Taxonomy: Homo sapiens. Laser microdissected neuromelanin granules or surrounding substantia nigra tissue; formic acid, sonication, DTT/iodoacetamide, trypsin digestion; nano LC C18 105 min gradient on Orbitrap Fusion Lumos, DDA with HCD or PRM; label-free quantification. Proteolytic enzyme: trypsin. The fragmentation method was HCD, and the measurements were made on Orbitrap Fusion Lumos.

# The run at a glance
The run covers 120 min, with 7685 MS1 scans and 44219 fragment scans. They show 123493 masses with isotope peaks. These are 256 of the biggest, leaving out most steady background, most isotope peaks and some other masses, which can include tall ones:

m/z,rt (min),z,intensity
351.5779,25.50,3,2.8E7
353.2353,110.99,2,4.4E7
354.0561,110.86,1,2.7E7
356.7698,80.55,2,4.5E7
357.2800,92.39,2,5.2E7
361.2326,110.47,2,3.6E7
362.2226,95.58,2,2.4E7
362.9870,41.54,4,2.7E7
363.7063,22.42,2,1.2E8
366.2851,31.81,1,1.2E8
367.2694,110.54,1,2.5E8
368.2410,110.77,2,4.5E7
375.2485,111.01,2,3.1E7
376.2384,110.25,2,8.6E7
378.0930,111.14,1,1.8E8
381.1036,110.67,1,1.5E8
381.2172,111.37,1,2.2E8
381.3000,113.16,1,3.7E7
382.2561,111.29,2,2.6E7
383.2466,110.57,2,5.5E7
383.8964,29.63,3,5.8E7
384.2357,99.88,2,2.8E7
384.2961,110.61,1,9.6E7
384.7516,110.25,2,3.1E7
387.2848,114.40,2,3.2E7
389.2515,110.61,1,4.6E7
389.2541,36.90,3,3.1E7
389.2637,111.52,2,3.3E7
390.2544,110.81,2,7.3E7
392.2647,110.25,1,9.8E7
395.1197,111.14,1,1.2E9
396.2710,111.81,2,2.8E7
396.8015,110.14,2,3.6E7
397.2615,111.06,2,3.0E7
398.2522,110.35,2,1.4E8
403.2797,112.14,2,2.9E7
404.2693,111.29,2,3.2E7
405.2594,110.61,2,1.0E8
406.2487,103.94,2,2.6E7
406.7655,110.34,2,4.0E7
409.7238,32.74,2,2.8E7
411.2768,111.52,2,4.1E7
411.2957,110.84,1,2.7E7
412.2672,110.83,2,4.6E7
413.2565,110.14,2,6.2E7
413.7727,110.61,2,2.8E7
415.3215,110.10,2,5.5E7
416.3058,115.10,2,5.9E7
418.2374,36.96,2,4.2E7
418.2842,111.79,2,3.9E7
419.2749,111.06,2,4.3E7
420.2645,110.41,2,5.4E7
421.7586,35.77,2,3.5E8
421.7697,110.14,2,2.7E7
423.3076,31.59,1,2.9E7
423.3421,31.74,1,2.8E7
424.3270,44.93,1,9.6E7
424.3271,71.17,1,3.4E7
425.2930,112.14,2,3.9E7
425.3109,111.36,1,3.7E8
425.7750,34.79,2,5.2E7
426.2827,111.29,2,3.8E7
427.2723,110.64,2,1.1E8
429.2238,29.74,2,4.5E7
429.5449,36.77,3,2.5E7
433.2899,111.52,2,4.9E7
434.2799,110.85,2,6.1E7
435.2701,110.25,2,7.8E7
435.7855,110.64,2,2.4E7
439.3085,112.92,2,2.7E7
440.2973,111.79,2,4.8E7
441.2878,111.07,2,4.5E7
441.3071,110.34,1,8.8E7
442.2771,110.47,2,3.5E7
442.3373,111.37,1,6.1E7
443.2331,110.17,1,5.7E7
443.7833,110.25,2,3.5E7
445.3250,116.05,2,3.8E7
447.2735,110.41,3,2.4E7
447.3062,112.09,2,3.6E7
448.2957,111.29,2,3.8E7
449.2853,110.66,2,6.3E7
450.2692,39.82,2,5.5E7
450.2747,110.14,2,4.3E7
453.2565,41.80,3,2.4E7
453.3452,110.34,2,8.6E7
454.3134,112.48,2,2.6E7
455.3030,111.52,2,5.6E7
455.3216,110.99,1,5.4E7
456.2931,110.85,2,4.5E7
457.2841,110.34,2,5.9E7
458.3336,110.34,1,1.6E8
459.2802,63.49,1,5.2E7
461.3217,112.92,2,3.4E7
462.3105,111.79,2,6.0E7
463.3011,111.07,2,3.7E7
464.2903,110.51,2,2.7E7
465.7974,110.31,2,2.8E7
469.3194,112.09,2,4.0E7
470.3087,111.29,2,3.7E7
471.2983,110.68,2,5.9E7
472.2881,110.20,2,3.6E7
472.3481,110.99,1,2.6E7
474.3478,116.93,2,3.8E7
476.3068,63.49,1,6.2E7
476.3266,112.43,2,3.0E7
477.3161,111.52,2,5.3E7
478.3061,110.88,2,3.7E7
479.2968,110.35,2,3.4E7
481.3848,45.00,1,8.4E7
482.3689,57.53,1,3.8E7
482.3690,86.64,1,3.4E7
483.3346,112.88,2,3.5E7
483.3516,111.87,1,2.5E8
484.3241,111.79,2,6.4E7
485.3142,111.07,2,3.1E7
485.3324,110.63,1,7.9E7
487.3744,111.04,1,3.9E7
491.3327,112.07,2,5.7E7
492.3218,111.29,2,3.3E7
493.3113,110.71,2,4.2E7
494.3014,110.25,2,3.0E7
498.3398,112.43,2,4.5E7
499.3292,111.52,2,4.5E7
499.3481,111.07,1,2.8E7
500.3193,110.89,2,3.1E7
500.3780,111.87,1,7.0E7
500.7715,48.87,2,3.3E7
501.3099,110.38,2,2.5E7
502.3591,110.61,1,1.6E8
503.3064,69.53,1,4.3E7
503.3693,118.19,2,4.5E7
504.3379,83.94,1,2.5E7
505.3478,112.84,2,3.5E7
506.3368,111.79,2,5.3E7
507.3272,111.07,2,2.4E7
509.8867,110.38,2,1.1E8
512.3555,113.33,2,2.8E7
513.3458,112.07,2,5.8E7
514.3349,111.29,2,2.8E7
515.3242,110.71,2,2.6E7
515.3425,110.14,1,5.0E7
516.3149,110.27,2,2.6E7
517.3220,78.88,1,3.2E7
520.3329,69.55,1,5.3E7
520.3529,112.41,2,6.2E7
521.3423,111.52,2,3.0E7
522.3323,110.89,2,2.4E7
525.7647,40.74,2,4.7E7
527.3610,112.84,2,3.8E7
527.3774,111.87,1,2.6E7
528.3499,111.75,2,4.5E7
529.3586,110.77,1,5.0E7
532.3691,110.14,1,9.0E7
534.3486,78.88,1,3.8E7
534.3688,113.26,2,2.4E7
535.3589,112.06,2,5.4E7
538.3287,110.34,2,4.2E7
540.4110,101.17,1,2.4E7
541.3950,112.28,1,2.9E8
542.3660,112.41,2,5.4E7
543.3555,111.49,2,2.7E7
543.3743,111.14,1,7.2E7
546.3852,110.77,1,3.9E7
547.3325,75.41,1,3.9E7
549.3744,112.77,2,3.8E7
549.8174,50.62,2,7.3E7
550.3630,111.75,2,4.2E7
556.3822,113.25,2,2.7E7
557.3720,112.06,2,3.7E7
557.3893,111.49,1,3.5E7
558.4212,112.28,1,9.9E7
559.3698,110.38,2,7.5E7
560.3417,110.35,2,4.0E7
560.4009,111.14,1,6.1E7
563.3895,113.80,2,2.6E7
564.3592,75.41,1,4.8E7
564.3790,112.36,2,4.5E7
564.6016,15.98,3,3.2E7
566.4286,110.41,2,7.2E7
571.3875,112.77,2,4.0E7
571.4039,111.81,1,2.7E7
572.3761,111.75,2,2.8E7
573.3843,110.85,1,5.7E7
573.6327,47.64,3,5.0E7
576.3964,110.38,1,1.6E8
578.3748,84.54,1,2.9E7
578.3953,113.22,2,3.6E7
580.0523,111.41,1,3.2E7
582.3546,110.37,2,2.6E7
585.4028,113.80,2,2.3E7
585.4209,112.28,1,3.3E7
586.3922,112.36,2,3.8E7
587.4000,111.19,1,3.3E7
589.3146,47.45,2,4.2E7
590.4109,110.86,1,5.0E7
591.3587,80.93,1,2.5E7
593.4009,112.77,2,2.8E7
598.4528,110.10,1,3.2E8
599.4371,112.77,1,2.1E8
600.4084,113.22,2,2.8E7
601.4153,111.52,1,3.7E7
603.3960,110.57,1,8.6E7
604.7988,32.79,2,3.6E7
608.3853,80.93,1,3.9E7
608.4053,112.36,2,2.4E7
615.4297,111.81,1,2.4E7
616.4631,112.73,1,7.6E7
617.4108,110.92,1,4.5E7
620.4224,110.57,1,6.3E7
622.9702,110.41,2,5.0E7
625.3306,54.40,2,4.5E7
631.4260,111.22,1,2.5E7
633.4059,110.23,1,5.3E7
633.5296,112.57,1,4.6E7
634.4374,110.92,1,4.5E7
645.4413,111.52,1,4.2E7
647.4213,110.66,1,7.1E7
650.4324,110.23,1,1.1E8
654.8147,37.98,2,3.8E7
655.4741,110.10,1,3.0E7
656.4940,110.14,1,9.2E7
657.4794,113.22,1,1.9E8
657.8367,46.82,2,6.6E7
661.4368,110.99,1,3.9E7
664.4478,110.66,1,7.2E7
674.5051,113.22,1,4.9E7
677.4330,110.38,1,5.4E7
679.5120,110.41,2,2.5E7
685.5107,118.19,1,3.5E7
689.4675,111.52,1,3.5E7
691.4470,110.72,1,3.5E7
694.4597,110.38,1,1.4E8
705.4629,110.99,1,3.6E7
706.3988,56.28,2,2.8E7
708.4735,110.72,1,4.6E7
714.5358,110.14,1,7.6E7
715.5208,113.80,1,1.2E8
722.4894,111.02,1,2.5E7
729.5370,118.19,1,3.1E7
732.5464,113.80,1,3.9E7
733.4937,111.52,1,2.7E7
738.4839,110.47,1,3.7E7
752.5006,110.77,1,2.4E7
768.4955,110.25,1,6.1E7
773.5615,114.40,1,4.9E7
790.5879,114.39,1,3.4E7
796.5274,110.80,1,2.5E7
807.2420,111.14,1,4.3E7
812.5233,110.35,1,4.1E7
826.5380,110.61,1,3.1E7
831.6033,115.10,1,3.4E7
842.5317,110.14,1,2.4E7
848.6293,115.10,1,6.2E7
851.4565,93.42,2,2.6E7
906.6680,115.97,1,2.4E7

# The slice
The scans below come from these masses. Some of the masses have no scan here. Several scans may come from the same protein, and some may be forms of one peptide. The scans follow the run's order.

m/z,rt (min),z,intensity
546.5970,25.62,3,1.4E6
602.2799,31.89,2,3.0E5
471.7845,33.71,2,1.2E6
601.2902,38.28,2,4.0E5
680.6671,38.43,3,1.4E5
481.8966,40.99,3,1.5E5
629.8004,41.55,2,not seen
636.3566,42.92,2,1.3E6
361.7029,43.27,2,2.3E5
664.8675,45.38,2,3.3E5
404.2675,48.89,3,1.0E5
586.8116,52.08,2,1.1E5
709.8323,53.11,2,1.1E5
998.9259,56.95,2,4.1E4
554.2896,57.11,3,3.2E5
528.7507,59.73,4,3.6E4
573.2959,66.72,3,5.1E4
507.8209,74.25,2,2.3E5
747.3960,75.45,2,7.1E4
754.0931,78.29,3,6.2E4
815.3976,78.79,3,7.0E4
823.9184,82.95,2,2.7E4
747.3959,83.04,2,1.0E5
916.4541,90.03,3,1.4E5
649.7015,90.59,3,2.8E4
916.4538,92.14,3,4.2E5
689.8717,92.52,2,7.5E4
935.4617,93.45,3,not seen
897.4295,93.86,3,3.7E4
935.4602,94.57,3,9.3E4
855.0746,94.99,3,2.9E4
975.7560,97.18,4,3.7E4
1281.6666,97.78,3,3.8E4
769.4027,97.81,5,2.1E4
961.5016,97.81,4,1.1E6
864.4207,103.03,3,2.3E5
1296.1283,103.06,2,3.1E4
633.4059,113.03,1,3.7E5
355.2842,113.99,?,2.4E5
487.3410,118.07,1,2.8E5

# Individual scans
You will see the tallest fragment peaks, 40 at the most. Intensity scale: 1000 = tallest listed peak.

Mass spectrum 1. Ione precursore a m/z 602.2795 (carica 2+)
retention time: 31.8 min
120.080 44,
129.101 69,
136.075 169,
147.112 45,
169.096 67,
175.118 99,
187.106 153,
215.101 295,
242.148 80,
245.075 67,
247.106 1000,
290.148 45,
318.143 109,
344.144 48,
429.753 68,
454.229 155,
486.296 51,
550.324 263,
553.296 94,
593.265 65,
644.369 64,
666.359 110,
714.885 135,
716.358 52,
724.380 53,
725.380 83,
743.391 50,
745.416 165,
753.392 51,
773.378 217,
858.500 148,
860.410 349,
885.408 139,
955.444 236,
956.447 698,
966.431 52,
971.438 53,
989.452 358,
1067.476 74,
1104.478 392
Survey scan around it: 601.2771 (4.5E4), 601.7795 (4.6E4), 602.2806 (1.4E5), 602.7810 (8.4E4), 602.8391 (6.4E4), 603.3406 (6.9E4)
Fragment ions: 129.101 (y1-18), 136.075 (imm(Y)), 147.112 (y1), 187.106 (a2), 215.101 (b2), 344.144 (b3), 454.229 (y4), 553.296 (y5), 716.358 (y6), 773.378 (y7), 860.410 (y8), 971.438 (y9-18), 989.452 (y9), 1104.478 (y10)
Ranked matches:
#1 VDESGYVSGYK | 99%

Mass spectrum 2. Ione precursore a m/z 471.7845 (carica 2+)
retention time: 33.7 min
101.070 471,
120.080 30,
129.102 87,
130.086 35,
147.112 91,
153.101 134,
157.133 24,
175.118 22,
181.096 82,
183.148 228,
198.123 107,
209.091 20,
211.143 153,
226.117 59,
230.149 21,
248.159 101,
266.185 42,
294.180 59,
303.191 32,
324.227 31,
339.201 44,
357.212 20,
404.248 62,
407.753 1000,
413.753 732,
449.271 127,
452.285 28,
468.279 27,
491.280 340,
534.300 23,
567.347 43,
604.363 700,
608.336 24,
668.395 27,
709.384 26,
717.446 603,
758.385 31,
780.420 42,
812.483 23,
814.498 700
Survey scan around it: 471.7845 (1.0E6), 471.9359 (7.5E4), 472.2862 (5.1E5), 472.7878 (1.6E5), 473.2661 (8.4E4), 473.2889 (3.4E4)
Fragment ions: 101.070 (a1), 129.102 (y1-18), 130.086 (y1-17), 147.112 (y1), 183.148 (int(PI-28)), 198.123 (a2), 211.143 (int(PI)), 226.117 (b2), 230.149 (y2-18), 248.159 (y2), 324.227 (int(PII)), 339.201 (b3), 357.212 (int(ISGV)), 404.248 (y4), 407.753 (y8^2+), 452.285 (b4), 468.279 (int(PIISG)), 491.280 (y5), 567.347 (int(PIISGV)), 604.363 (y6), 717.446 (y7), 814.498 (y8)
Ranked matches:
#1 (+57.02)-APIISGVTK | 85%

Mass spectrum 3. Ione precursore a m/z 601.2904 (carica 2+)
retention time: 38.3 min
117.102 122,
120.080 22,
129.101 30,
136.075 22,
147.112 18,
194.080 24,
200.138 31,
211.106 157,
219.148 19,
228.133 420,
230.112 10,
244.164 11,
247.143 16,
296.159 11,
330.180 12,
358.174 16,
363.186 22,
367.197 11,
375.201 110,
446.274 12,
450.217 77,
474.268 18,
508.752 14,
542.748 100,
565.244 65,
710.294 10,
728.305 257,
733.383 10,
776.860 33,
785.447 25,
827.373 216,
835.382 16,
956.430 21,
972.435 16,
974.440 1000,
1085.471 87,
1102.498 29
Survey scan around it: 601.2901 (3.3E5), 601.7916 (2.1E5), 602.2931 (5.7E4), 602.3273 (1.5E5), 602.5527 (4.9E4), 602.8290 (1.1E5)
Fragment ions: 120.080 (imm(F)), 129.101 (y1-18), 136.075 (imm(Y)), 147.112 (y1), 200.138 (a2), 211.106 (b2-17), 219.148 (int(FV-28)), 228.133 (b2), 247.143 (int(FV)), 358.174 (b3-17), 363.186 (y3), 375.201 (b3), 446.274 (a4), 450.217 (y4), 474.268 (b4), 542.748 (y9-18^2+), 565.244 (y5), 710.294 (y6-18), 728.305 (y6), 827.373 (y7), 956.430 (y8-18), 974.440 (y8), 1085.471 (y9-17), 1102.498 (y9)
Ranked matches:
#1 VQFVYDSSEK | 99%

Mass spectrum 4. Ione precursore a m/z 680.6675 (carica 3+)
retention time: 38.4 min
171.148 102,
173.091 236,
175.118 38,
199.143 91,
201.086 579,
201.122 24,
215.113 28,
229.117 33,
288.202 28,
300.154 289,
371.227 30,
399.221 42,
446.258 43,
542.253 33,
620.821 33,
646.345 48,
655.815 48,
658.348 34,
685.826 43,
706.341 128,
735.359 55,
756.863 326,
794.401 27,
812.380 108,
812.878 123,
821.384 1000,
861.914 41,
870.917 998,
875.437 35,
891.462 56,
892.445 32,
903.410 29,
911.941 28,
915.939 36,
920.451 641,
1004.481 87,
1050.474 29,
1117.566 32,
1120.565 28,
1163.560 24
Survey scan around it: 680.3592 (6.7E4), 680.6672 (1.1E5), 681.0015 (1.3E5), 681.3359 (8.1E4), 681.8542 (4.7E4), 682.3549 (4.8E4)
Fragment ions: 171.148 (int(VV-28)), 173.091 (a2), 175.118 (y1), 199.143 (int(VV)), 201.086 (b2), 201.122 (int(EV-28)), 229.117 (int(EV)), 300.154 (b3), 371.227 (a4), 399.221 (b4), 542.253 (y8^2+), 655.815 (y10^2+), 706.341 (y11^2+), 756.863 (y12^2+), 812.380 (y13-18^2+), 812.878 (y13-17^2+), 821.384 (y13^2+), 861.914 (y14-18^2+), 870.917 (y14^2+), 903.410 (y7-17), 911.941 (y15-17^2+)
Ranked matches:
#1 AEVVETTQVYTEEETRR | 99%

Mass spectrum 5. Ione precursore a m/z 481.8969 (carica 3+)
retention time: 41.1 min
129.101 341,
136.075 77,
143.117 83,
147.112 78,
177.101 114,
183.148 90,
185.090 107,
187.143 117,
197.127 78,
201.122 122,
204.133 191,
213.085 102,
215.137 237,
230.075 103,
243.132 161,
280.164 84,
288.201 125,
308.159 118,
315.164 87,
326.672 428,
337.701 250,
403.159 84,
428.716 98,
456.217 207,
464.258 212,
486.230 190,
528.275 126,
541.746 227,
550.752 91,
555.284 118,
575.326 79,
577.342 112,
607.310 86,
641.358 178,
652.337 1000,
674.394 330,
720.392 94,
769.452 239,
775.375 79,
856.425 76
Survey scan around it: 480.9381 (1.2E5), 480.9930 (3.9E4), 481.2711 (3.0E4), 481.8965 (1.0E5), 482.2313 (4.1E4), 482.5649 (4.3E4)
Fragment ions: 129.101 (y1-18), 147.112 (y1), 187.143 (int(TL-28)), 197.127 (int(PV)), 204.133 (y2), 213.085 (b2-18), 215.137 (int(TL)), 243.132 (int(LE)), 326.672 (y6^2+), 428.716 (y8^2+), 456.217 (y4), 486.230 (y9^2+), 541.746 (y10-18^2+), 550.752 (y10^2+), 555.284 (y5), 652.337 (y6), 856.425 (y8)
Ranked matches:
#1 ETLEDGFPVHDGK | 99%

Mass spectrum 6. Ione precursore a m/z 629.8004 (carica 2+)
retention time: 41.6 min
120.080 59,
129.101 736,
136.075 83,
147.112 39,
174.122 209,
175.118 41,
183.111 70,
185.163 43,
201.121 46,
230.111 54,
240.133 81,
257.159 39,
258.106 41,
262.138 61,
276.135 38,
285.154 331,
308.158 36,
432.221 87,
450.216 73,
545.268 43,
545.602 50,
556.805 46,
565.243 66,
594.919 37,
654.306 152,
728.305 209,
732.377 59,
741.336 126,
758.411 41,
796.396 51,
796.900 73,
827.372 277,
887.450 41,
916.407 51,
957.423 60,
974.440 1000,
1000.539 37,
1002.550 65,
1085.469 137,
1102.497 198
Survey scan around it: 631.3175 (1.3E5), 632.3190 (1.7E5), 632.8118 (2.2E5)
Against scan 3, this peptide measures about 57.02 Da heavier. Shared peaks include that scan's y1, y4, y5, y6, y7, y8 and y9. Shifted by that mass: that scan's b2 to 285.154, b3 to 432.221.
Fragment ions: 120.080 (imm(F)), 129.101 (a1), 136.075 (imm(Y)), 147.112 (y1), 257.159 (a2), 276.135 (int(QF)), 285.154 (b2), 432.221 (b3), 450.216 (y4), 565.243 (y5), 728.305 (y6), 827.372 (y7), 974.440 (y8), 1085.469 (y9-17), 1102.497 (y9)
Ranked matches:
#1 (+57.02)-VQFVYDSSEK | 85%

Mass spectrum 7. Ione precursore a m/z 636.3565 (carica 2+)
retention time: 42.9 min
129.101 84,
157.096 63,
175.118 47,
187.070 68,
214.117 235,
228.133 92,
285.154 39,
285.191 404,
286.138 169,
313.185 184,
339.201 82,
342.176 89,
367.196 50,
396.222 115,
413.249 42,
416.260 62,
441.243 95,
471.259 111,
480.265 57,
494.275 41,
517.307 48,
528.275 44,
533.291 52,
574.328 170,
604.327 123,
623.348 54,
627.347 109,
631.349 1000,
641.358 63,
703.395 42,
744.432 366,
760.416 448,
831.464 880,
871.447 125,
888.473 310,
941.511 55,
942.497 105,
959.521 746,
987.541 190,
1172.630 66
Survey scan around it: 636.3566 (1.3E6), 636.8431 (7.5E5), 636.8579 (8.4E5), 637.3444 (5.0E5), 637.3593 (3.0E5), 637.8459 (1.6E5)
Fragment ions: 129.101 (a2), 157.096 (b2), 175.118 (y1), 214.117 (b3), 228.133 (int(VQ)), 285.154 (int(GVQ)), 285.191 (a4), 313.185 (b4), 342.176 (int(GGVQ)), 413.249 (a5), 416.260 (y4), 441.243 (b5), 471.259 (y10-18^2+), 480.265 (y10^2+), 517.307 (y5), 528.275 (b6), 574.328 (y6), 623.348 (b7-18), 627.347 (precursor-18^2+), 631.349 (y7), 641.358 (b7), 744.432 (y8), 831.464 (y9), 941.511 (y10-18), 942.497 (y10-17), 959.521 (y10), 1172.630 (y13)
Ranked matches:
#1 VGGVQSLGGTGALR | 99%
Another precursor seems to contribute: EGVVQGVASVAEK/2 at m/z 636.84, with 187.070 (b2), 286.138 (b3), 533.291 (y5), 604.327 (y6), 703.395 (y7), 760.416 (y8), 888.473 (y9), 987.541 (y10)

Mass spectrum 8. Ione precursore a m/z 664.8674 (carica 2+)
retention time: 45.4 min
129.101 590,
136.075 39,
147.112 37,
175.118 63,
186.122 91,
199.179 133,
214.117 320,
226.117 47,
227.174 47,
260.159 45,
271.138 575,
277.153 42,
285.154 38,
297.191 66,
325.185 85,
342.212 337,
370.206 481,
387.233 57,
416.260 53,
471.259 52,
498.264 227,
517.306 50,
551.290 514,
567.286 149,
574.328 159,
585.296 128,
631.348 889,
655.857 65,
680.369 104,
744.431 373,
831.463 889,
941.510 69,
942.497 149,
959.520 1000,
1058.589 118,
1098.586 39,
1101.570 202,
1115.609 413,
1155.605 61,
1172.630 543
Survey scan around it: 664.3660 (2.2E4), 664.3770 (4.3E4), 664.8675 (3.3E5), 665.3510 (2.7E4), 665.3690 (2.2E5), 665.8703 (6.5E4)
Relative to scan 7, the neutral mass is about 57.02 Da heavier. The peaks in common include that scan's y4, y5, y6, y7, y8, y9, y10 and y13. Moved by the same mass: that scan's b2 to 214.117, b3 to 271.138, b4 to 370.206, b5 to 498.264, b6 to 585.296.
Fragment ions: 129.101 (a1), 175.118 (y1), 186.122 (a2), 214.117 (b2), 271.138 (b3), 285.154 (int(GVQ)), 342.212 (y3-17), 370.206 (b4), 416.260 (y4), 471.259 (y10-18^2+), 498.264 (b5), 517.306 (y5), 567.286 (b6-18), 574.328 (y6), 585.296 (b6), 631.348 (y7), 655.857 (precursor-18^2+), 680.369 (b7-18), 744.431 (y8), 831.463 (y9), 941.510 (y10-18), 942.497 (y10-17), 959.520 (y10), 1058.589 (y11), 1098.586 (y12-17), 1115.609 (y12), 1155.605 (y13-17), 1172.630 (y13)
Ranked matches:
#1 (+57.02)-VGGVQSLGGTGALR | 90%

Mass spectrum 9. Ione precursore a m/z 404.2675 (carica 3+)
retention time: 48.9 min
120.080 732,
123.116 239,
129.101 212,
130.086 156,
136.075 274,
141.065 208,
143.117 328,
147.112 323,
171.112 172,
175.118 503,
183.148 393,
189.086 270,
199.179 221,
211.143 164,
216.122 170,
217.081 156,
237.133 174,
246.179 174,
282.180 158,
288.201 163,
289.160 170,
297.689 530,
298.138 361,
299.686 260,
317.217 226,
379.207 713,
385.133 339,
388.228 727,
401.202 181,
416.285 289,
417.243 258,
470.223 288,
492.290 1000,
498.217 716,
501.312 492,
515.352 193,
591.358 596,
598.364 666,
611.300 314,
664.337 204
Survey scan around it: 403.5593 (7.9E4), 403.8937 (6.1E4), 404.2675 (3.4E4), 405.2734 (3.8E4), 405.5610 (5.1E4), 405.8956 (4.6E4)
Fragment ions: 129.101 (y1-18), 130.086 (y1-17), 143.117 (a1), 147.112 (y1), 171.112 (b1), 246.179 (y2), 282.180 (b2-17), 317.217 (y3), 416.285 (y4), 515.352 (y5)
Ranked matches:
#1 (+57.02)-LKVGLQVVAVK | 35%

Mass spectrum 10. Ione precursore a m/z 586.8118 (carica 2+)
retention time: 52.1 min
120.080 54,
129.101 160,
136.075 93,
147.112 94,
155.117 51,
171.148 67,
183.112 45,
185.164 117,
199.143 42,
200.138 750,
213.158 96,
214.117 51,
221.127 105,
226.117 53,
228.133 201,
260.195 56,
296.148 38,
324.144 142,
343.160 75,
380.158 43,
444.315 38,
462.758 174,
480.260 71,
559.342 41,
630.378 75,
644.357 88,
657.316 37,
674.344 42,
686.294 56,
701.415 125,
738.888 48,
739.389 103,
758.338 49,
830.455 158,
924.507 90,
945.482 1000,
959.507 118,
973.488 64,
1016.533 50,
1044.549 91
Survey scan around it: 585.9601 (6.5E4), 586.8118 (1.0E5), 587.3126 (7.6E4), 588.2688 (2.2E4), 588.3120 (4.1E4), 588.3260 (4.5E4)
Fragment ions: 129.101 (y1-18), 147.112 (y1), 200.138 (a2), 228.133 (b2), 260.195 (y2), 343.160 (b3), 444.315 (y4), 559.342 (y5), 630.378 (y6), 701.415 (y7), 830.455 (y8), 945.482 (y9), 1044.549 (y10)
Ranked matches:
#1 (+57.02)-AVDEAADALLK | 75%

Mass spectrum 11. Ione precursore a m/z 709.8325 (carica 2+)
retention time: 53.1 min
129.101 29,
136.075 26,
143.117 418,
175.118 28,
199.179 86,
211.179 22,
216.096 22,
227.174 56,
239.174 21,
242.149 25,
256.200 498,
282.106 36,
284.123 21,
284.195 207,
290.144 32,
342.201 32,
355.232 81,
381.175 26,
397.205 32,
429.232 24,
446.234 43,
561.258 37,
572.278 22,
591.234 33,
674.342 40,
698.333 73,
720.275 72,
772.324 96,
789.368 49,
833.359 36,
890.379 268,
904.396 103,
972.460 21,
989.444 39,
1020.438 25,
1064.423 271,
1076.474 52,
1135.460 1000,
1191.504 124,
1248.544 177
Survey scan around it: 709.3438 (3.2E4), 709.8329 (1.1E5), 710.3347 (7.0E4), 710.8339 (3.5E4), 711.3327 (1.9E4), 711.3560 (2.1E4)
Fragment ions: 143.117 (a1), 175.118 (y1), 256.200 (a2), 284.195 (b2), 355.232 (b3), 446.234 (y4), 561.258 (y5), 674.342 (y6), 789.368 (y7), 904.396 (y8), 1064.423 (y9), 1135.460 (y10), 1248.544 (y11)
Ranked matches:
#1 (+57.02)-ILAC(+57.02)DDLDEAAR | 85%

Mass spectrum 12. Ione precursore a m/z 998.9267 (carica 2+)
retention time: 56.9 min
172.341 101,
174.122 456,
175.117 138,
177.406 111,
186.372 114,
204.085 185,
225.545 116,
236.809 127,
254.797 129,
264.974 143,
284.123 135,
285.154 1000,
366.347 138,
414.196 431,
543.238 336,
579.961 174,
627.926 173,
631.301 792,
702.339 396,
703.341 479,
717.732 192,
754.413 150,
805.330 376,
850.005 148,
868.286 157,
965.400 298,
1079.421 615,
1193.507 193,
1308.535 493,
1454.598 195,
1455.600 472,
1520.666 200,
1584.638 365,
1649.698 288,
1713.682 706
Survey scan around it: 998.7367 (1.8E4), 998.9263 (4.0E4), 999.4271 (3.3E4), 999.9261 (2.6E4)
Fragment ions: 175.117 (y1), 284.123 (int(DAP)), 285.154 (b2), 414.196 (b3), 543.238 (b4), 631.301 (y5), 702.339 (y6), 805.330 (b6), 1079.421 (y9), 1454.598 (y12)
Ranked matches:
#1 (+57.02)-VQEEFDIDM(+15.99)DAPETER | 75%

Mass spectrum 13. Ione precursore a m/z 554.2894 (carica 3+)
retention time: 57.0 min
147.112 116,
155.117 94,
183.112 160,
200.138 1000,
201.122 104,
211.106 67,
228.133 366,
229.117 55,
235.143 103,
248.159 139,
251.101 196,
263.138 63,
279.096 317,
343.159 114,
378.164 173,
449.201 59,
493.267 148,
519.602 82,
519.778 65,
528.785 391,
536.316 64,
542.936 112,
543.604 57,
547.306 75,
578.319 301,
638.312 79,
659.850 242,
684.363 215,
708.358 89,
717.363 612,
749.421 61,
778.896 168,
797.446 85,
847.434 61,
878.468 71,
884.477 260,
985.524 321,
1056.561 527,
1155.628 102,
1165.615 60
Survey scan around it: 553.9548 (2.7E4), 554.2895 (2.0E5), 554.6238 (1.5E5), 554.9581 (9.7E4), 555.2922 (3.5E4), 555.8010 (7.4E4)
Fragment ions: 147.112 (y1), 200.138 (a2), 201.122 (y4-17^2+), 211.106 (b2-17), 228.133 (b2), 229.117 (int(LD)), 235.143 (int(YV-28)), 248.159 (y2), 251.101 (int(DY-28)), 263.138 (int(YV)), 279.096 (int(DY)), 343.159 (b3), 378.164 (int(DYV)), 449.201 (int(DYVA)), 493.267 (y9^2+), 519.778 (y10-18^2+), 528.785 (y10^2+), 547.306 (y5), 578.319 (y11^2+), 659.850 (y12^2+), 684.363 (y6), 708.358 (y13-18^2+), 717.363 (y13^2+), 797.446 (y7), 884.477 (y8), 985.524 (y9), 1056.561 (y10), 1155.628 (y11)
Ranked matches:
#1 NLDYVATSIHEAVTK | 99%

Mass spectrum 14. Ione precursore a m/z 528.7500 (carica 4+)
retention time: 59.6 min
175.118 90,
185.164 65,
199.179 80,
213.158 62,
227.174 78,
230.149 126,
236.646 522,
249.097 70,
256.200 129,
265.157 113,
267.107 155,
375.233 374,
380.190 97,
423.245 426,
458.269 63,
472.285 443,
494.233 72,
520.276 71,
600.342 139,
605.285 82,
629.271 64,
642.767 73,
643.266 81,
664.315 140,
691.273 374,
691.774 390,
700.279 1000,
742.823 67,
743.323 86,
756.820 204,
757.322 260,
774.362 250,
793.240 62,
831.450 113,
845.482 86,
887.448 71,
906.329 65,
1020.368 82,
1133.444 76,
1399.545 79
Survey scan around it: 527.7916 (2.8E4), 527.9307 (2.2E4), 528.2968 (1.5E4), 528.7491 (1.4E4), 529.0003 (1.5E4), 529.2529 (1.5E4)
Fragment ions: 175.118 (y1), 236.646 (y4^2+), 472.285 (y4), 600.342 (y5), 1399.545 (b14)
Ranked matches:
#1 DTTSSSSADSTIMDIQVPTR | 55%

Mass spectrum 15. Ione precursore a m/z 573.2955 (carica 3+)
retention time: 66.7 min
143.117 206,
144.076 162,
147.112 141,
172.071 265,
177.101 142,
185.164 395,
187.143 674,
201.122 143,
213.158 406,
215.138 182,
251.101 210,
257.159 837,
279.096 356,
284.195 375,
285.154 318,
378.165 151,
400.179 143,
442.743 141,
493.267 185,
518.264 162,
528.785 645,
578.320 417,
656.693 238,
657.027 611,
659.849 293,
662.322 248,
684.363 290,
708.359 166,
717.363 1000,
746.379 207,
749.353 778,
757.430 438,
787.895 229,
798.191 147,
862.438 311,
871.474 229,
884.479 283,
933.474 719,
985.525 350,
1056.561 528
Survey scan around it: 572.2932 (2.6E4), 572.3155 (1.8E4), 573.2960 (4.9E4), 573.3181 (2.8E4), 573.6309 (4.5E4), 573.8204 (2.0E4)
Compared with scan 13, this peptide measures about 57.02 Da heavier. The peaks in common include scan 13's y8, y9, y9^2+, y10, y10^2+, y11^2+, y12^2+ and y13^2+. Moved by the same mass: that scan's b2 to 285.154, b3 to 400.179.
Fragment ions: 144.076 (a1), 147.112 (y1), 172.071 (b1), 201.122 (y4-17^2+), 251.101 (int(DY-28)), 257.159 (a2), 279.096 (int(DY)), 285.154 (b2), 378.165 (int(DYV)), 400.179 (b3), 442.743 (y8^2+), 493.267 (y9^2+), 528.785 (y10^2+), 578.320 (y11^2+), 659.849 (y12^2+), 684.363 (y6), 708.359 (y13-18^2+), 717.363 (y13^2+), 884.479 (y8), 985.525 (y9), 1056.561 (y10)
Ranked matches:
#1 (+57.02)-NLDYVATSIHEAVTK | 80%

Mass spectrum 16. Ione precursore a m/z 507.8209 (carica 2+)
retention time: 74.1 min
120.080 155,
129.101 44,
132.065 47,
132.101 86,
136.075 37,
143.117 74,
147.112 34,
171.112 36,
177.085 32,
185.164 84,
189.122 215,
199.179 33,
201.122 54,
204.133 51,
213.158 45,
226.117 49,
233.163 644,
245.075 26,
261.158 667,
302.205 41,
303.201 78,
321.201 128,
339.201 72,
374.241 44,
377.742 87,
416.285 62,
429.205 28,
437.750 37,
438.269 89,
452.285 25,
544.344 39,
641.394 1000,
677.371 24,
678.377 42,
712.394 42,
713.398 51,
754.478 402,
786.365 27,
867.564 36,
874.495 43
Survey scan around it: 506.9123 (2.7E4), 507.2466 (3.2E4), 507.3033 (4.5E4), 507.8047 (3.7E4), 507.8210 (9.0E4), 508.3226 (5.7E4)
Fragment ions: 120.080 (imm(F)), 143.117 (int(GL-28)), 171.112 (int(GL)), 233.163 (a2), 261.158 (b2), 321.201 (y6^2+), 374.241 (b3), 377.742 (y7^2+), 544.344 (y5), 641.394 (b6), 754.478 (y7), 867.564 (y8)
Ranked matches:
#1 FIIPGLKLN | 99%

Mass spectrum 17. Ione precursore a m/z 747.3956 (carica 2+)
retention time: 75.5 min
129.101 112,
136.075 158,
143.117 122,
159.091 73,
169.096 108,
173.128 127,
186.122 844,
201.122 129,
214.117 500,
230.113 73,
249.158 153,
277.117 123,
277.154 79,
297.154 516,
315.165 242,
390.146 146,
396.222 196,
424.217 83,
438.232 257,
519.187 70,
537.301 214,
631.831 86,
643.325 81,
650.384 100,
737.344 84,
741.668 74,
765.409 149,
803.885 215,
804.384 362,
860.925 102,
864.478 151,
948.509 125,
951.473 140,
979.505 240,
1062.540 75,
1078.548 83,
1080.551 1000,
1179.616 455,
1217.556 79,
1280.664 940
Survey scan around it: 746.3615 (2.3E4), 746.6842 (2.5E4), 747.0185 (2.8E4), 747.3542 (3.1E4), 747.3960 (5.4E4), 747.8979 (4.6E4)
Fragment ions: nothing assigned
Ranked matches: no peptide assigned

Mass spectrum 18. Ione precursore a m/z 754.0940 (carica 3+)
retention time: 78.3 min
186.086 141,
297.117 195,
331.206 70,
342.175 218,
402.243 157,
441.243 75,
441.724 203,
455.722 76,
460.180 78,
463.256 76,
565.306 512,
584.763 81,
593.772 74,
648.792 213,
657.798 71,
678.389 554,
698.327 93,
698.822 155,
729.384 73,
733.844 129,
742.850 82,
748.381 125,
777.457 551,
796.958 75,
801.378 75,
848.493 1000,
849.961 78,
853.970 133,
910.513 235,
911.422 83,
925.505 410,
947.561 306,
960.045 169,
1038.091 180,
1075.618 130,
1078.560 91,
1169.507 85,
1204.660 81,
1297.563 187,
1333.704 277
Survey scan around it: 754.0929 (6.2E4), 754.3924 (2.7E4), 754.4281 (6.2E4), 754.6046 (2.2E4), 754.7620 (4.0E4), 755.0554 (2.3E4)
Fragment ions: 186.086 (b2), 342.175 (b3), 441.243 (b4), 463.256 (y9^2+), 729.384 (y7), 853.970 (y17^2+), 910.513 (y18^2+), 925.505 (y9), 960.045 (y19^2+), 1038.091 (y20^2+), 1204.660 (b12-18)
Ranked matches:
#1 GQK(+27.99)VLDSGAPIKIPVGPETLGR | 40%

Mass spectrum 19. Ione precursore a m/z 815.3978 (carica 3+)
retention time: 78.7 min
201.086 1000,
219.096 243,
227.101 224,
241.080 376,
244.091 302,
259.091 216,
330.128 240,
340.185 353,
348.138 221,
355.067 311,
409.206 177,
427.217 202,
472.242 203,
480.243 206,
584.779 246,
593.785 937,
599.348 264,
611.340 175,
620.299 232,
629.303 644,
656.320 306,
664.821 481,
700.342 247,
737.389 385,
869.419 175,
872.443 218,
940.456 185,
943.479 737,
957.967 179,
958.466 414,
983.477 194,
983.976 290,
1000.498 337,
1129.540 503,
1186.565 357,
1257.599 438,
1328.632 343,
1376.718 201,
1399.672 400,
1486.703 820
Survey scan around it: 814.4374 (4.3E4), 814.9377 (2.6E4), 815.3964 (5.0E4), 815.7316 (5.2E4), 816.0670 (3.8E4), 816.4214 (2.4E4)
Fragment ions: 201.086 (y2-18), 219.096 (y2), 227.101 (int(PE)), 241.080 (int(EE-18)), 244.091 (int(GEG)), 259.091 (int(EE)), 330.128 (y3-18), 340.185 (int(PEL)), 348.138 (y3), 427.217 (int(SPEL)), 472.242 (b9^2+), 584.779 (b12-18^2+), 593.785 (b12^2+), 599.348 (b5), 611.340 (int(PELSAL)), 620.299 (b13-18^2+), 629.303 (b13^2+), 664.821 (b14^2+), 700.342 (b15^2+), 872.443 (b8), 940.456 (y9-18), 943.479 (b9), 958.466 (y9), 983.477 (b10-17), 1000.498 (b10), 1129.540 (b11), 1186.565 (b12), 1257.599 (b13), 1328.632 (b14), 1399.672 (b15), 1486.703 (b16)
Ranked matches:
#1 RLSLESEGAGEGAAASPELSALEEA | 99%

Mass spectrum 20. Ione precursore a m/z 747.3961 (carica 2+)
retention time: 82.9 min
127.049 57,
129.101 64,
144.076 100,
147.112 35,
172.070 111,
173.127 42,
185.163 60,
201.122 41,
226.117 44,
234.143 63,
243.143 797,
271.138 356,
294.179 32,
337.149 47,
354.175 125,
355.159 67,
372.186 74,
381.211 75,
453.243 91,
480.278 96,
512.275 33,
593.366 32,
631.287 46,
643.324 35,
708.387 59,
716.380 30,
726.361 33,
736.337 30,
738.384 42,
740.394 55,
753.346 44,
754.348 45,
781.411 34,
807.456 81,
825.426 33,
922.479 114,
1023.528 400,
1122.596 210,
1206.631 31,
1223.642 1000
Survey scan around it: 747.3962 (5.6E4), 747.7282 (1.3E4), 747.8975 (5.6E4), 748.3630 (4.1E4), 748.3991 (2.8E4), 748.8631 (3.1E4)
Fragment ions: 129.101 (y1-18), 144.076 (a1), 147.112 (y1), 172.070 (b1), 173.127 (int(VT-28)), 201.122 (int(VT)), 234.143 (y2), 243.143 (a2), 271.138 (b2), 354.175 (b3-18), 355.159 (b3-17), 372.186 (b3), 381.211 (y3), 453.243 (b4-18), 480.278 (y4), 593.366 (y5), 708.387 (y6), 738.384 (precursor-18^2+), 807.456 (y7), 922.479 (y8), 1023.528 (y9), 1122.596 (y10), 1223.642 (y11)
Ranked matches:
#1 (+57.02)-NVTVTDVDIVFSK | 85%

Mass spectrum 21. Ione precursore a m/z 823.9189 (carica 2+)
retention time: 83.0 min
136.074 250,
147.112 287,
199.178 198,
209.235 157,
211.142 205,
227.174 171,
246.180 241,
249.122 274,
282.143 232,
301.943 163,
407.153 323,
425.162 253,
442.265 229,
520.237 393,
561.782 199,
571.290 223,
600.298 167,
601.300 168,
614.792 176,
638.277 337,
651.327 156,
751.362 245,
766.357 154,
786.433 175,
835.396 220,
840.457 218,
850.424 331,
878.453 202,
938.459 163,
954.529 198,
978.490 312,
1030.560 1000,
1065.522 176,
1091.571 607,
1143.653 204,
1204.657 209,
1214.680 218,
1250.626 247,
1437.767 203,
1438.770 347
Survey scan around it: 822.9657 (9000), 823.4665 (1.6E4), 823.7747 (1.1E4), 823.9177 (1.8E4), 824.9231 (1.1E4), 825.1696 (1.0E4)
Fragment ions: 147.112 (y1), 425.162 (b4-18), 442.265 (int(SILQ)), 638.277 (y5), 651.327 (b6-18), 751.362 (y6), 786.433 (y7-64), 850.424 (y7), 878.453 (b8-18), 978.490 (y8), 1091.571 (y9), 1204.657 (y10)
Ranked matches:
#1 EPESILQVLSQM(+15.99)EK | 99%

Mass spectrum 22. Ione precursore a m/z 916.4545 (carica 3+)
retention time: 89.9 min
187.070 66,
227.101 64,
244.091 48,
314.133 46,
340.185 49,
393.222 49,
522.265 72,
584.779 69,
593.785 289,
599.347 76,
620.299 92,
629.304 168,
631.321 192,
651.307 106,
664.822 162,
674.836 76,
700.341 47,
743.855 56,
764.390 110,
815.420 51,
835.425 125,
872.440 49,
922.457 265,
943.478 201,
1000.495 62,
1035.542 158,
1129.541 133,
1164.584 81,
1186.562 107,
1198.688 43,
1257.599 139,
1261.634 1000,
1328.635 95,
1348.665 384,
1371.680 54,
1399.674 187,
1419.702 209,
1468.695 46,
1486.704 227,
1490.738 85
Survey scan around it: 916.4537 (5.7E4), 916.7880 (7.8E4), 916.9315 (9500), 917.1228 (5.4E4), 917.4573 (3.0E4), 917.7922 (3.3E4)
Against scan 19, this peptide measures about 303.17 Da heavier. Recurring here: that scan's b12^2+, b13, b13^2+, b14, b14^2+, b15, b15^2+ and b16. Shifted by that mass: scan 19's y2 to 522.265 (y4 here), y3 to 651.307 (y5 here), y9 to 1261.634 (y11 here).
Fragment ions: 187.070 (int(EG)), 227.101 (int(PE)), 244.091 (int(GEG)), 314.133 (int(SPE)), 340.185 (int(PEL)), 393.222 (y3), 522.265 (y4), 584.779 (b12-18^2+), 593.785 (b12^2+), 599.347 (b5), 620.299 (b13-18^2+), 629.304 (b13^2+), 631.321 (y11^2+), 651.307 (y5), 664.822 (b14^2+), 674.836 (y12^2+), 700.341 (b15^2+), 743.855 (b16^2+), 764.390 (y6), 815.420 (b7), 835.425 (y7), 872.440 (b8), 922.457 (y8), 943.478 (b9), 1000.495 (b10), 1035.542 (y9), 1129.541 (b11), 1164.584 (y10), 1186.562 (b12), 1257.599 (b13), 1261.634 (y11), 1328.635 (b14), 1348.665 (y12), 1371.680 (a15), 1399.674 (b15), 1419.702 (y13), 1468.695 (b16-18), 1486.704 (b16), 1490.738 (y14)
Ranked matches:
#1 RLSLESEGAGEGAAASPELSALEEAFR | 99%

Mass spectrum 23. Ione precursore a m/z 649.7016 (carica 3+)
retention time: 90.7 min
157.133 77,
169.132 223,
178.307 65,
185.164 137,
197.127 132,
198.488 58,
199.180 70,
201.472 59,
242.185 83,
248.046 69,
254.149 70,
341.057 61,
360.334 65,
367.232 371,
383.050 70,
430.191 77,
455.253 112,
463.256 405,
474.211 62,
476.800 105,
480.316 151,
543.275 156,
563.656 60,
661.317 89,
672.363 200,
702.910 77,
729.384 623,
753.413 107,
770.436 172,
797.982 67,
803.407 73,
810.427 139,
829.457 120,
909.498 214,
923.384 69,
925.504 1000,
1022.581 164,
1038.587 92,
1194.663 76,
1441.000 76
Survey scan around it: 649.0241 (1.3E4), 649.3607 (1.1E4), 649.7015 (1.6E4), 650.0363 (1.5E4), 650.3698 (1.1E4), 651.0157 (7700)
Fragment ions: 169.132 (int(PV-28)), 185.164 (a2), 197.127 (int(PV)), 254.149 (int(PVG)), 367.232 (int(PIK(+27.99))), 455.253 (b9^2+), 463.256 (y9^2+), 480.316 (int(PIK(+27.99)I)), 543.275 (b6), 672.363 (y6), 702.910 (y13^2+), 729.384 (y7), 753.413 (b8), 909.498 (b9), 925.504 (y9), 1022.581 (b10), 1038.587 (y10)
Ranked matches:
#1 VLDSGAPIK(+27.99)IPVGPETLGR | 40%

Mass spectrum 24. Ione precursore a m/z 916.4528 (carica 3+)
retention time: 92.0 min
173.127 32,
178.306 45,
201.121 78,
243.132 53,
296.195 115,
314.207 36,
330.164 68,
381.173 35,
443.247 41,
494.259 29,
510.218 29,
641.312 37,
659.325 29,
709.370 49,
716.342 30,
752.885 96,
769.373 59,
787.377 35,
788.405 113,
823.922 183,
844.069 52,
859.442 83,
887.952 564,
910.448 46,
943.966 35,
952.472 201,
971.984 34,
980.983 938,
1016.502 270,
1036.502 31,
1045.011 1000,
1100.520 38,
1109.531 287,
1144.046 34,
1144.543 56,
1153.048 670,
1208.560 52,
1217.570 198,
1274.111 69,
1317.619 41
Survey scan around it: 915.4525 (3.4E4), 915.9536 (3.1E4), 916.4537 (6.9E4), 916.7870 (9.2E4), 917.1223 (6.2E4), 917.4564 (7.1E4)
Fragment ions: 173.127 (a2), 201.121 (b2), 243.132 (int(LE)), 296.195 (b3-18), 314.207 (b3), 330.164 (int(SLE)), 443.247 (b4), 641.312 (b6-18), 659.325 (b6), 709.370 (y12^2+), 716.342 (b7), 752.885 (y13^2+), 769.373 (b8-18), 787.377 (b8), 788.405 (y14^2+), 823.922 (y15^2+), 859.442 (y16^2+), 887.952 (y17^2+), 910.448 (precursor-18^3+), 943.966 (y18-17^2+), 952.472 (y18^2+), 971.984 (y19-18^2+), 980.983 (y19^2+), 1016.502 (y20^2+), 1036.502 (y21-17^2+), 1045.011 (y21^2+), 1100.520 (y22-18^2+), 1109.531 (y22^2+), 1144.046 (y23-18^2+), 1144.543 (y23-17^2+), 1153.048 (y23^2+), 1208.560 (y24-18^2+), 1217.570 (y24^2+), 1274.111 (y25^2+), 1317.619 (y26^2+)
Ranked matches:
#1 LSLESEGAGEGAAASPELSALEEAFRR | 99%

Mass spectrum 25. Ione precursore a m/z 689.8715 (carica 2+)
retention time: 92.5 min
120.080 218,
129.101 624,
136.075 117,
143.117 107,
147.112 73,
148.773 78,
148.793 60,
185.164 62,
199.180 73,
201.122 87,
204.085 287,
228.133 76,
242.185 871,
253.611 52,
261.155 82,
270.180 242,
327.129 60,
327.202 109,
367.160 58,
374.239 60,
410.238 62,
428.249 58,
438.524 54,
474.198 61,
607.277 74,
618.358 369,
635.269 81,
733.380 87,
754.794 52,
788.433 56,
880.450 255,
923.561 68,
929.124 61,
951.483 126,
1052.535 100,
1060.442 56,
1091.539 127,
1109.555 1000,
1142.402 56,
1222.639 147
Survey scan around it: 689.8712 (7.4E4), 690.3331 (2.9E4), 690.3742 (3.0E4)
Fragment ions: 120.080 (imm(F)), 129.101 (a1), 147.112 (y1), 228.133 (int(LGG)), 242.185 (a2), 261.155 (y3), 270.180 (b2), 327.202 (b3), 374.239 (y4), 410.238 (b4-18), 428.249 (b4), 618.358 (y6), 733.380 (y7), 880.450 (y8), 951.483 (y9), 1052.535 (y10), 1091.539 (y11-18), 1109.555 (y11), 1222.639 (y12)
Ranked matches:
#1 (+57.02)-VLGTAFDPFLGGK | 75%

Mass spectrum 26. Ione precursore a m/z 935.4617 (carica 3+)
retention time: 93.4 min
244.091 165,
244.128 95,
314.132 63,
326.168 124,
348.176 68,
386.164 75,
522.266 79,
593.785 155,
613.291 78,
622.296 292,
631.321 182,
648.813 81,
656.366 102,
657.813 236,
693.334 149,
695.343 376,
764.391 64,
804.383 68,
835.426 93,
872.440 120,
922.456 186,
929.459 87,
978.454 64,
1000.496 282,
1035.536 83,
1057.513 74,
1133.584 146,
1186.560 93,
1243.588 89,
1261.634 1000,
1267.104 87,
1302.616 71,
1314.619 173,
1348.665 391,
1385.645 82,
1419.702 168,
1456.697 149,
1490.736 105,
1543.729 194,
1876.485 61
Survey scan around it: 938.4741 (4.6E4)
Fragment ions: 244.091 (int(GEG)), 314.132 (int(SPE)), 522.266 (y4), 593.785 (b11^2+), 613.291 (b12-18^2+), 622.296 (b12^2+), 631.321 (y11^2+), 648.813 (b13-18^2+), 656.366 (b5), 657.813 (b13^2+), 693.334 (b14^2+), 764.391 (y6), 835.426 (y7), 872.440 (b7), 922.456 (y8), 929.459 (b8), 1000.496 (b9), 1035.536 (y9), 1057.513 (b10), 1186.560 (b11), 1243.588 (b12), 1261.634 (y11), 1314.619 (b13), 1348.665 (y12), 1385.645 (b14), 1419.702 (y13), 1456.697 (b15), 1490.736 (y14), 1543.729 (b16)
Ranked matches:
#1 (+57.02)-RLSLESEGAGEGAAASPELSALEEAFR | 40%
#2 RLSLE(+57.02)SEGAGEGAAASPELSALEEAFR | 10%
These differ only in where the modification sits.

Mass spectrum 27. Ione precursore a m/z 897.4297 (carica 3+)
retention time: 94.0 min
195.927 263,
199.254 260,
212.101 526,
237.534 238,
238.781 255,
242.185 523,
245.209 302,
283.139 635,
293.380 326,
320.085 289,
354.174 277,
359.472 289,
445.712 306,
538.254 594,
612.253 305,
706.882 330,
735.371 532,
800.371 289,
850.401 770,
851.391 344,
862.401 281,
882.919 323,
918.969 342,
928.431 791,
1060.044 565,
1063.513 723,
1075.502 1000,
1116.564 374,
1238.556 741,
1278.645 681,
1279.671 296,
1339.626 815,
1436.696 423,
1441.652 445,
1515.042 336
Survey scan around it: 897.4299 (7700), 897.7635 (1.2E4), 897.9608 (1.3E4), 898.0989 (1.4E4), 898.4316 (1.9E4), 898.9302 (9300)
Fragment ions: 735.371 (y6), 800.371 (b8), 850.401 (y7), 928.431 (b9), 1063.513 (y9), 1075.502 (b10), 1238.556 (b11), 1339.626 (y11)
Ranked matches:
#1 (+57.02)-LPSTGEGTQFYLFENVDNAQQFK | 30%

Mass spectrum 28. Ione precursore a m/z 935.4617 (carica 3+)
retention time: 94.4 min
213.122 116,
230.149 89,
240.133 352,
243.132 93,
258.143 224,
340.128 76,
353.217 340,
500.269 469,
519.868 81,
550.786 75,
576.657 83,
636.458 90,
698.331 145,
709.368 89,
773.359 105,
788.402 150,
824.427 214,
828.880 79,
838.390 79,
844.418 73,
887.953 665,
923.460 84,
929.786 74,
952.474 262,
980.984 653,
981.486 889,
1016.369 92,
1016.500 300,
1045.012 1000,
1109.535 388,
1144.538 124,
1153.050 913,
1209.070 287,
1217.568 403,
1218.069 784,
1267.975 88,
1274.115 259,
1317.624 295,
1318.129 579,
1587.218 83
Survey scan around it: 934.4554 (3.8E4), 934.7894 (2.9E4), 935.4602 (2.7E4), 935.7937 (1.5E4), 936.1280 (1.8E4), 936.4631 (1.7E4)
Fragment ions: 230.149 (a2), 240.133 (b2-18), 243.132 (int(LE)), 258.143 (b2), 353.217 (b3-18), 500.269 (b4), 698.331 (b6-18), 709.368 (y12^2+), 773.359 (b7), 788.402 (y14^2+), 887.953 (y17^2+), 929.786 (precursor-17^3+), 952.474 (y18^2+), 980.984 (y19^2+), 981.486 (y19^2+ M+1), 1016.500 (y20^2+), 1045.012 (y21^2+), 1109.535 (y22^2+), 1144.538 (y23-17^2+), 1153.050 (y23^2+), 1217.568 (y24^2+), 1218.069 (y24^2+ M+1), 1274.115 (y25^2+), 1317.624 (y26^2+), 1318.129 (y26^2+ M+1)
Ranked matches:
#1 (+57.02)-LSLESEGAGEGAAASPELSALEEAFRR | 40%

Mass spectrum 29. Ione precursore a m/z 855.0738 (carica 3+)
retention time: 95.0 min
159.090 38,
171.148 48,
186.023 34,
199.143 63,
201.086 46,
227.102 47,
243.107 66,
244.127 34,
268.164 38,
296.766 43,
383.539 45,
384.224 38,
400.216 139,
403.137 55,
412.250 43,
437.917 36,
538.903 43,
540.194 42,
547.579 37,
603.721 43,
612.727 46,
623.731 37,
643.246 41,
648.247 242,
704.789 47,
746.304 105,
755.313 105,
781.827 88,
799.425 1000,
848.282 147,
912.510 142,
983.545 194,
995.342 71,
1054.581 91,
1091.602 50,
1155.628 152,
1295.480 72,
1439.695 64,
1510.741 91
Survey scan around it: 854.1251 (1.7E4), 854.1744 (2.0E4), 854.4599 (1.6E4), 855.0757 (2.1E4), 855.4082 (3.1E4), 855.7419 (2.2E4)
Fragment ions: 227.102 (int(PE)), 243.107 (b2), 244.127 (int(TAA)), 400.216 (y7^2+), 403.137 (b3), 799.425 (y7), 848.282 (b7), 912.510 (y8), 983.545 (y9), 995.342 (b8), 1054.581 (y10), 1155.628 (y11), 1295.480 (b11)
Ranked matches:
#1 (+57.02)-ANC(+57.02)SDNEFTQALTAAIPPESLTR | 35%

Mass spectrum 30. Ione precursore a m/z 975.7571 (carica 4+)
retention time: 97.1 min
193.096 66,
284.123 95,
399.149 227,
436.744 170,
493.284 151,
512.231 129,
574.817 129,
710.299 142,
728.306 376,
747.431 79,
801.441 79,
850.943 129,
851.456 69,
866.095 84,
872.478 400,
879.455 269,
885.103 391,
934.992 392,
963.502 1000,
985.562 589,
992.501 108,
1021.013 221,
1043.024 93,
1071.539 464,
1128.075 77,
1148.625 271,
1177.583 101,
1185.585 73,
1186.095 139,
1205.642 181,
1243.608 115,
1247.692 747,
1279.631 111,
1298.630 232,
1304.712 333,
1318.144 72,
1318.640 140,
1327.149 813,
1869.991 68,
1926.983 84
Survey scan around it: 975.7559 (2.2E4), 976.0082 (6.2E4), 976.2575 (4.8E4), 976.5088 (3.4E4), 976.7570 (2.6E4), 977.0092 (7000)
Fragment ions: 284.123 (int(PAD)), 399.149 (int(PADD)), 436.744 (b9^2+), 493.284 (b10^2+), 512.231 (int(PADDL)), 574.817 (b11^2+), 747.431 (y7), 801.441 (b8), 872.478 (b9), 879.455 (y16^2+), 885.103 (y25^3+), 963.502 (y18^2+), 985.562 (b10), 1021.013 (y19^2+), 1071.539 (y20^2+), 1128.075 (y21^2+), 1148.625 (b11), 1185.585 (y22^2+), 1186.095 (y22^2+ M+1), 1247.692 (b12), 1318.144 (y25-18^2+), 1318.640 (y25-17^2+), 1327.149 (y25^2+)
Ranked matches:
#1 KGSITSVQAIYVPADDLTDPAPATTFAH(+57.02)LDATTVLSR | 25%
#2 KGSITSVQAIYVPADDLTDPAPATTFAHLD(+57.02)ATTVLSR | 5%
#3 KGSITSVQAIYVPADDLTD(+57.02)PAPATTFAHLDATTVLSR | 5%
These differ only in where the modification sits.

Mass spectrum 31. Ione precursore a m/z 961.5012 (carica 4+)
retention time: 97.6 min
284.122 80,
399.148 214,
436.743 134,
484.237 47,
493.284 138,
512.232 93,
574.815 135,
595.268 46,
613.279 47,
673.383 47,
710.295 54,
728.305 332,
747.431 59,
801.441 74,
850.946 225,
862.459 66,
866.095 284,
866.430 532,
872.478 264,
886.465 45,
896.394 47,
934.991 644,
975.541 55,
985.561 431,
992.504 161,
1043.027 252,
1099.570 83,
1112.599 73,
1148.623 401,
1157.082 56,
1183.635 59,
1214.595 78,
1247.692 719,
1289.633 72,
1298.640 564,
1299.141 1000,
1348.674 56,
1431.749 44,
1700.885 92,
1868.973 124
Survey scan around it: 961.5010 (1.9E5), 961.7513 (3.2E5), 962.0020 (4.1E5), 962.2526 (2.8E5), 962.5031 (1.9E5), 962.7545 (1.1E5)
Fragment ions: 284.122 (int(PAD)), 399.148 (int(PADD)), 436.743 (b9^2+), 493.284 (b10^2+), 512.232 (int(PADDL)), 574.815 (b11^2+), 613.279 (int(PADDLT)), 673.383 (b7), 747.431 (y7), 801.441 (b8), 850.946 (y16^2+), 862.459 (y8), 866.095 (y25^3+), 866.430 (y25^3+ M+1), 872.478 (b9), 886.465 (y17^2+), 934.991 (y18^2+), 975.541 (y9), 985.561 (b10), 992.504 (y19^2+), 1043.027 (y20^2+), 1099.570 (y21^2+), 1112.599 (y10), 1148.623 (b11), 1157.082 (y22^2+), 1183.635 (y11), 1214.595 (y23^2+), 1247.692 (b12), 1289.633 (y25-18^2+), 1298.640 (y25^2+), 1299.141 (y25^2+ M+1), 1431.749 (y13), 1700.885 (y16), 1868.973 (y18)
Ranked matches:
#1 KGSITSVQAIYVPADDLTDPAPATTFAHLDATTVLSR | 99%

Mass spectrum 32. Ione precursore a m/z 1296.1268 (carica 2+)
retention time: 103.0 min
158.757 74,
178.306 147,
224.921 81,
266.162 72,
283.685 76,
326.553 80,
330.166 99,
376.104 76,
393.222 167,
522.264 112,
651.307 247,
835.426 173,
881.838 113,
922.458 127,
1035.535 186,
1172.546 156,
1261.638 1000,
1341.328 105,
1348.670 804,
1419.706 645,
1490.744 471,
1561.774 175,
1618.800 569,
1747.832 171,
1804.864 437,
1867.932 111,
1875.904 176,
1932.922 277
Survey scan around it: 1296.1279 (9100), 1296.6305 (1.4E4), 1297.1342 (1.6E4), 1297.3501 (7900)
Against scan 22, this peptide measures about 156.10 Da lighter. Recurring here: that scan's y5, y7, y8, y9, y11, y12, y13 and y14. Shifted by that mass: that scan's b14 to 1172.546 (b13 here).
Fragment ions: 330.166 (int(SLE)), 393.222 (y3), 522.264 (y4), 651.307 (y5), 835.426 (y7), 922.458 (y8), 1035.535 (y9), 1172.546 (b13), 1261.638 (y11), 1348.670 (y12), 1419.706 (y13), 1490.744 (y14), 1561.774 (y15), 1618.800 (y16), 1747.832 (y17), 1804.864 (y18), 1875.904 (y19), 1932.922 (y20)
Ranked matches:
#1 LSLESEGAGEGAAASPELSALEEAFR | 99%

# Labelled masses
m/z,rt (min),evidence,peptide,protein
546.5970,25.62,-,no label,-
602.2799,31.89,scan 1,VDESGYVSGYK,TPPP
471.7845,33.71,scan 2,(+57.02)-APIISGVTK,TPPP
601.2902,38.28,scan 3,VQFVYDSSEK,LAMP5
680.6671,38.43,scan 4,AEVVETTQVYTEEETRR,PLEC
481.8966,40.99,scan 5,ETLEDGFPVHDGK,HMOX2
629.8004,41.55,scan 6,(+57.02)-VQFVYDSSEK,LAMP5
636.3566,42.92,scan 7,VGGVQSLGGTGALR,GOT1
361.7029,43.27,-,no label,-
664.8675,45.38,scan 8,(+57.02)-VGGVQSLGGTGALR,GOT1
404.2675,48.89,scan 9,(+57.02)-LKVGLQVVAVK (only a guess),"HSPD1, if the peptide is right"
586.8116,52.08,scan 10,(+57.02)-AVDEAADALLK (uncertain),"IMMT, if the peptide is right"
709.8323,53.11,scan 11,(+57.02)-ILAC(+57.02)DDLDEAAR,SUCLA2
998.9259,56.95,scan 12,(+57.02)-VQEEFDIDM(+15.99)DAPETER (uncertain),"PCP4, if the peptide is right"
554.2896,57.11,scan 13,NLDYVATSIHEAVTK,GOT1
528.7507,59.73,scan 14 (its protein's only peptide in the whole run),DTTSSSSADSTIMDIQVPTR (uncertain),"FXYD5, if the peptide is right (rests on one peptide)"
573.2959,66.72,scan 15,(+57.02)-NLDYVATSIHEAVTK (uncertain),"GOT1, if the peptide is right"
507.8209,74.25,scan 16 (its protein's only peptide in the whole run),FIIPGLKLN,APOB (rests on one peptide)
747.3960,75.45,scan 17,no label,-
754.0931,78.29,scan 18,GQK(+27.99)VLDSGAPIKIPVGPETLGR (only a guess),"ATP5F1B, if the peptide is right"
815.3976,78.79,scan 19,RLSLESEGAGEGAAASPELSALEEA,TPPP
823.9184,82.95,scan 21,EPESILQVLSQM(+15.99)EK,GOT1
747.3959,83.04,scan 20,(+57.02)-NVTVTDVDIVFSK,TPPP
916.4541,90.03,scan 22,RLSLESEGAGEGAAASPELSALEEAFR,TPPP
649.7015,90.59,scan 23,VLDSGAPIK(+27.99)IPVGPETLGR (only a guess),"ATP5F1B, if the peptide is right"
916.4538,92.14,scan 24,LSLESEGAGEGAAASPELSALEEAFRR,TPPP
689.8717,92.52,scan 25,(+57.02)-VLGTAFDPFLGGK (uncertain),"HSPH1, if the peptide is right"
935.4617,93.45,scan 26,(+57.02)-RLSLESEGAGEGAAASPELSALEEAFR (only a guess),"TPPP, if the peptide is right"
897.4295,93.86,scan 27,(+57.02)-LPSTGEGTQFYLFENVDNAQQFK (only a guess),"HMOX2, if the peptide is right"
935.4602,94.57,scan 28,(+57.02)-LSLESEGAGEGAAASPELSALEEAFRR (only a guess),"TPPP, if the peptide is right"
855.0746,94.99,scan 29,(+57.02)-ANC(+57.02)SDNEFTQALTAAIPPESLTR (only a guess),"IMMT, if the peptide is right"
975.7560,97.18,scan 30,KGSITSVQAIYVPADDLTDPAPATTFAH(+57.02)LDATTVLSR (only a guess),"ATP5F1B, if the peptide is right"
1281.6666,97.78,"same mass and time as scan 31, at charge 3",KGSITSVQAIYVPADDLTDPAPATTFAHLDATTVLSR,ATP5F1B
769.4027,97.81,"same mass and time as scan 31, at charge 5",KGSITSVQAIYVPADDLTDPAPATTFAHLDATTVLSR,ATP5F1B
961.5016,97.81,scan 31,KGSITSVQAIYVPADDLTDPAPATTFAHLDATTVLSR,ATP5F1B
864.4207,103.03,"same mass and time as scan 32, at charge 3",LSLESEGAGEGAAASPELSALEEAFR,TPPP
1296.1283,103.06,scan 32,LSLESEGAGEGAAASPELSALEEAFR,TPPP
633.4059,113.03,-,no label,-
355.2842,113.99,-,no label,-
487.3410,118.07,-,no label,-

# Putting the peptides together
- Scans 1, 2, 19, 20, 22, 24 and 32: 7 peptides of Tubulin polymerization-promoting protein (TPPP, O94811). These scans cover residues 30-57, 90-102, 148-156 and 196-206 of its 219 residues. Scans 26 and 28 may belong here too.
- Scans 7, 8, 13 and 21: 3 peptides of Aspartate aminotransferase, cytoplasmic (GOT1, P17174). These scans cover residues 101-114, 277-290 and 397-411 of its 413 residues. Scan 15 may belong here too.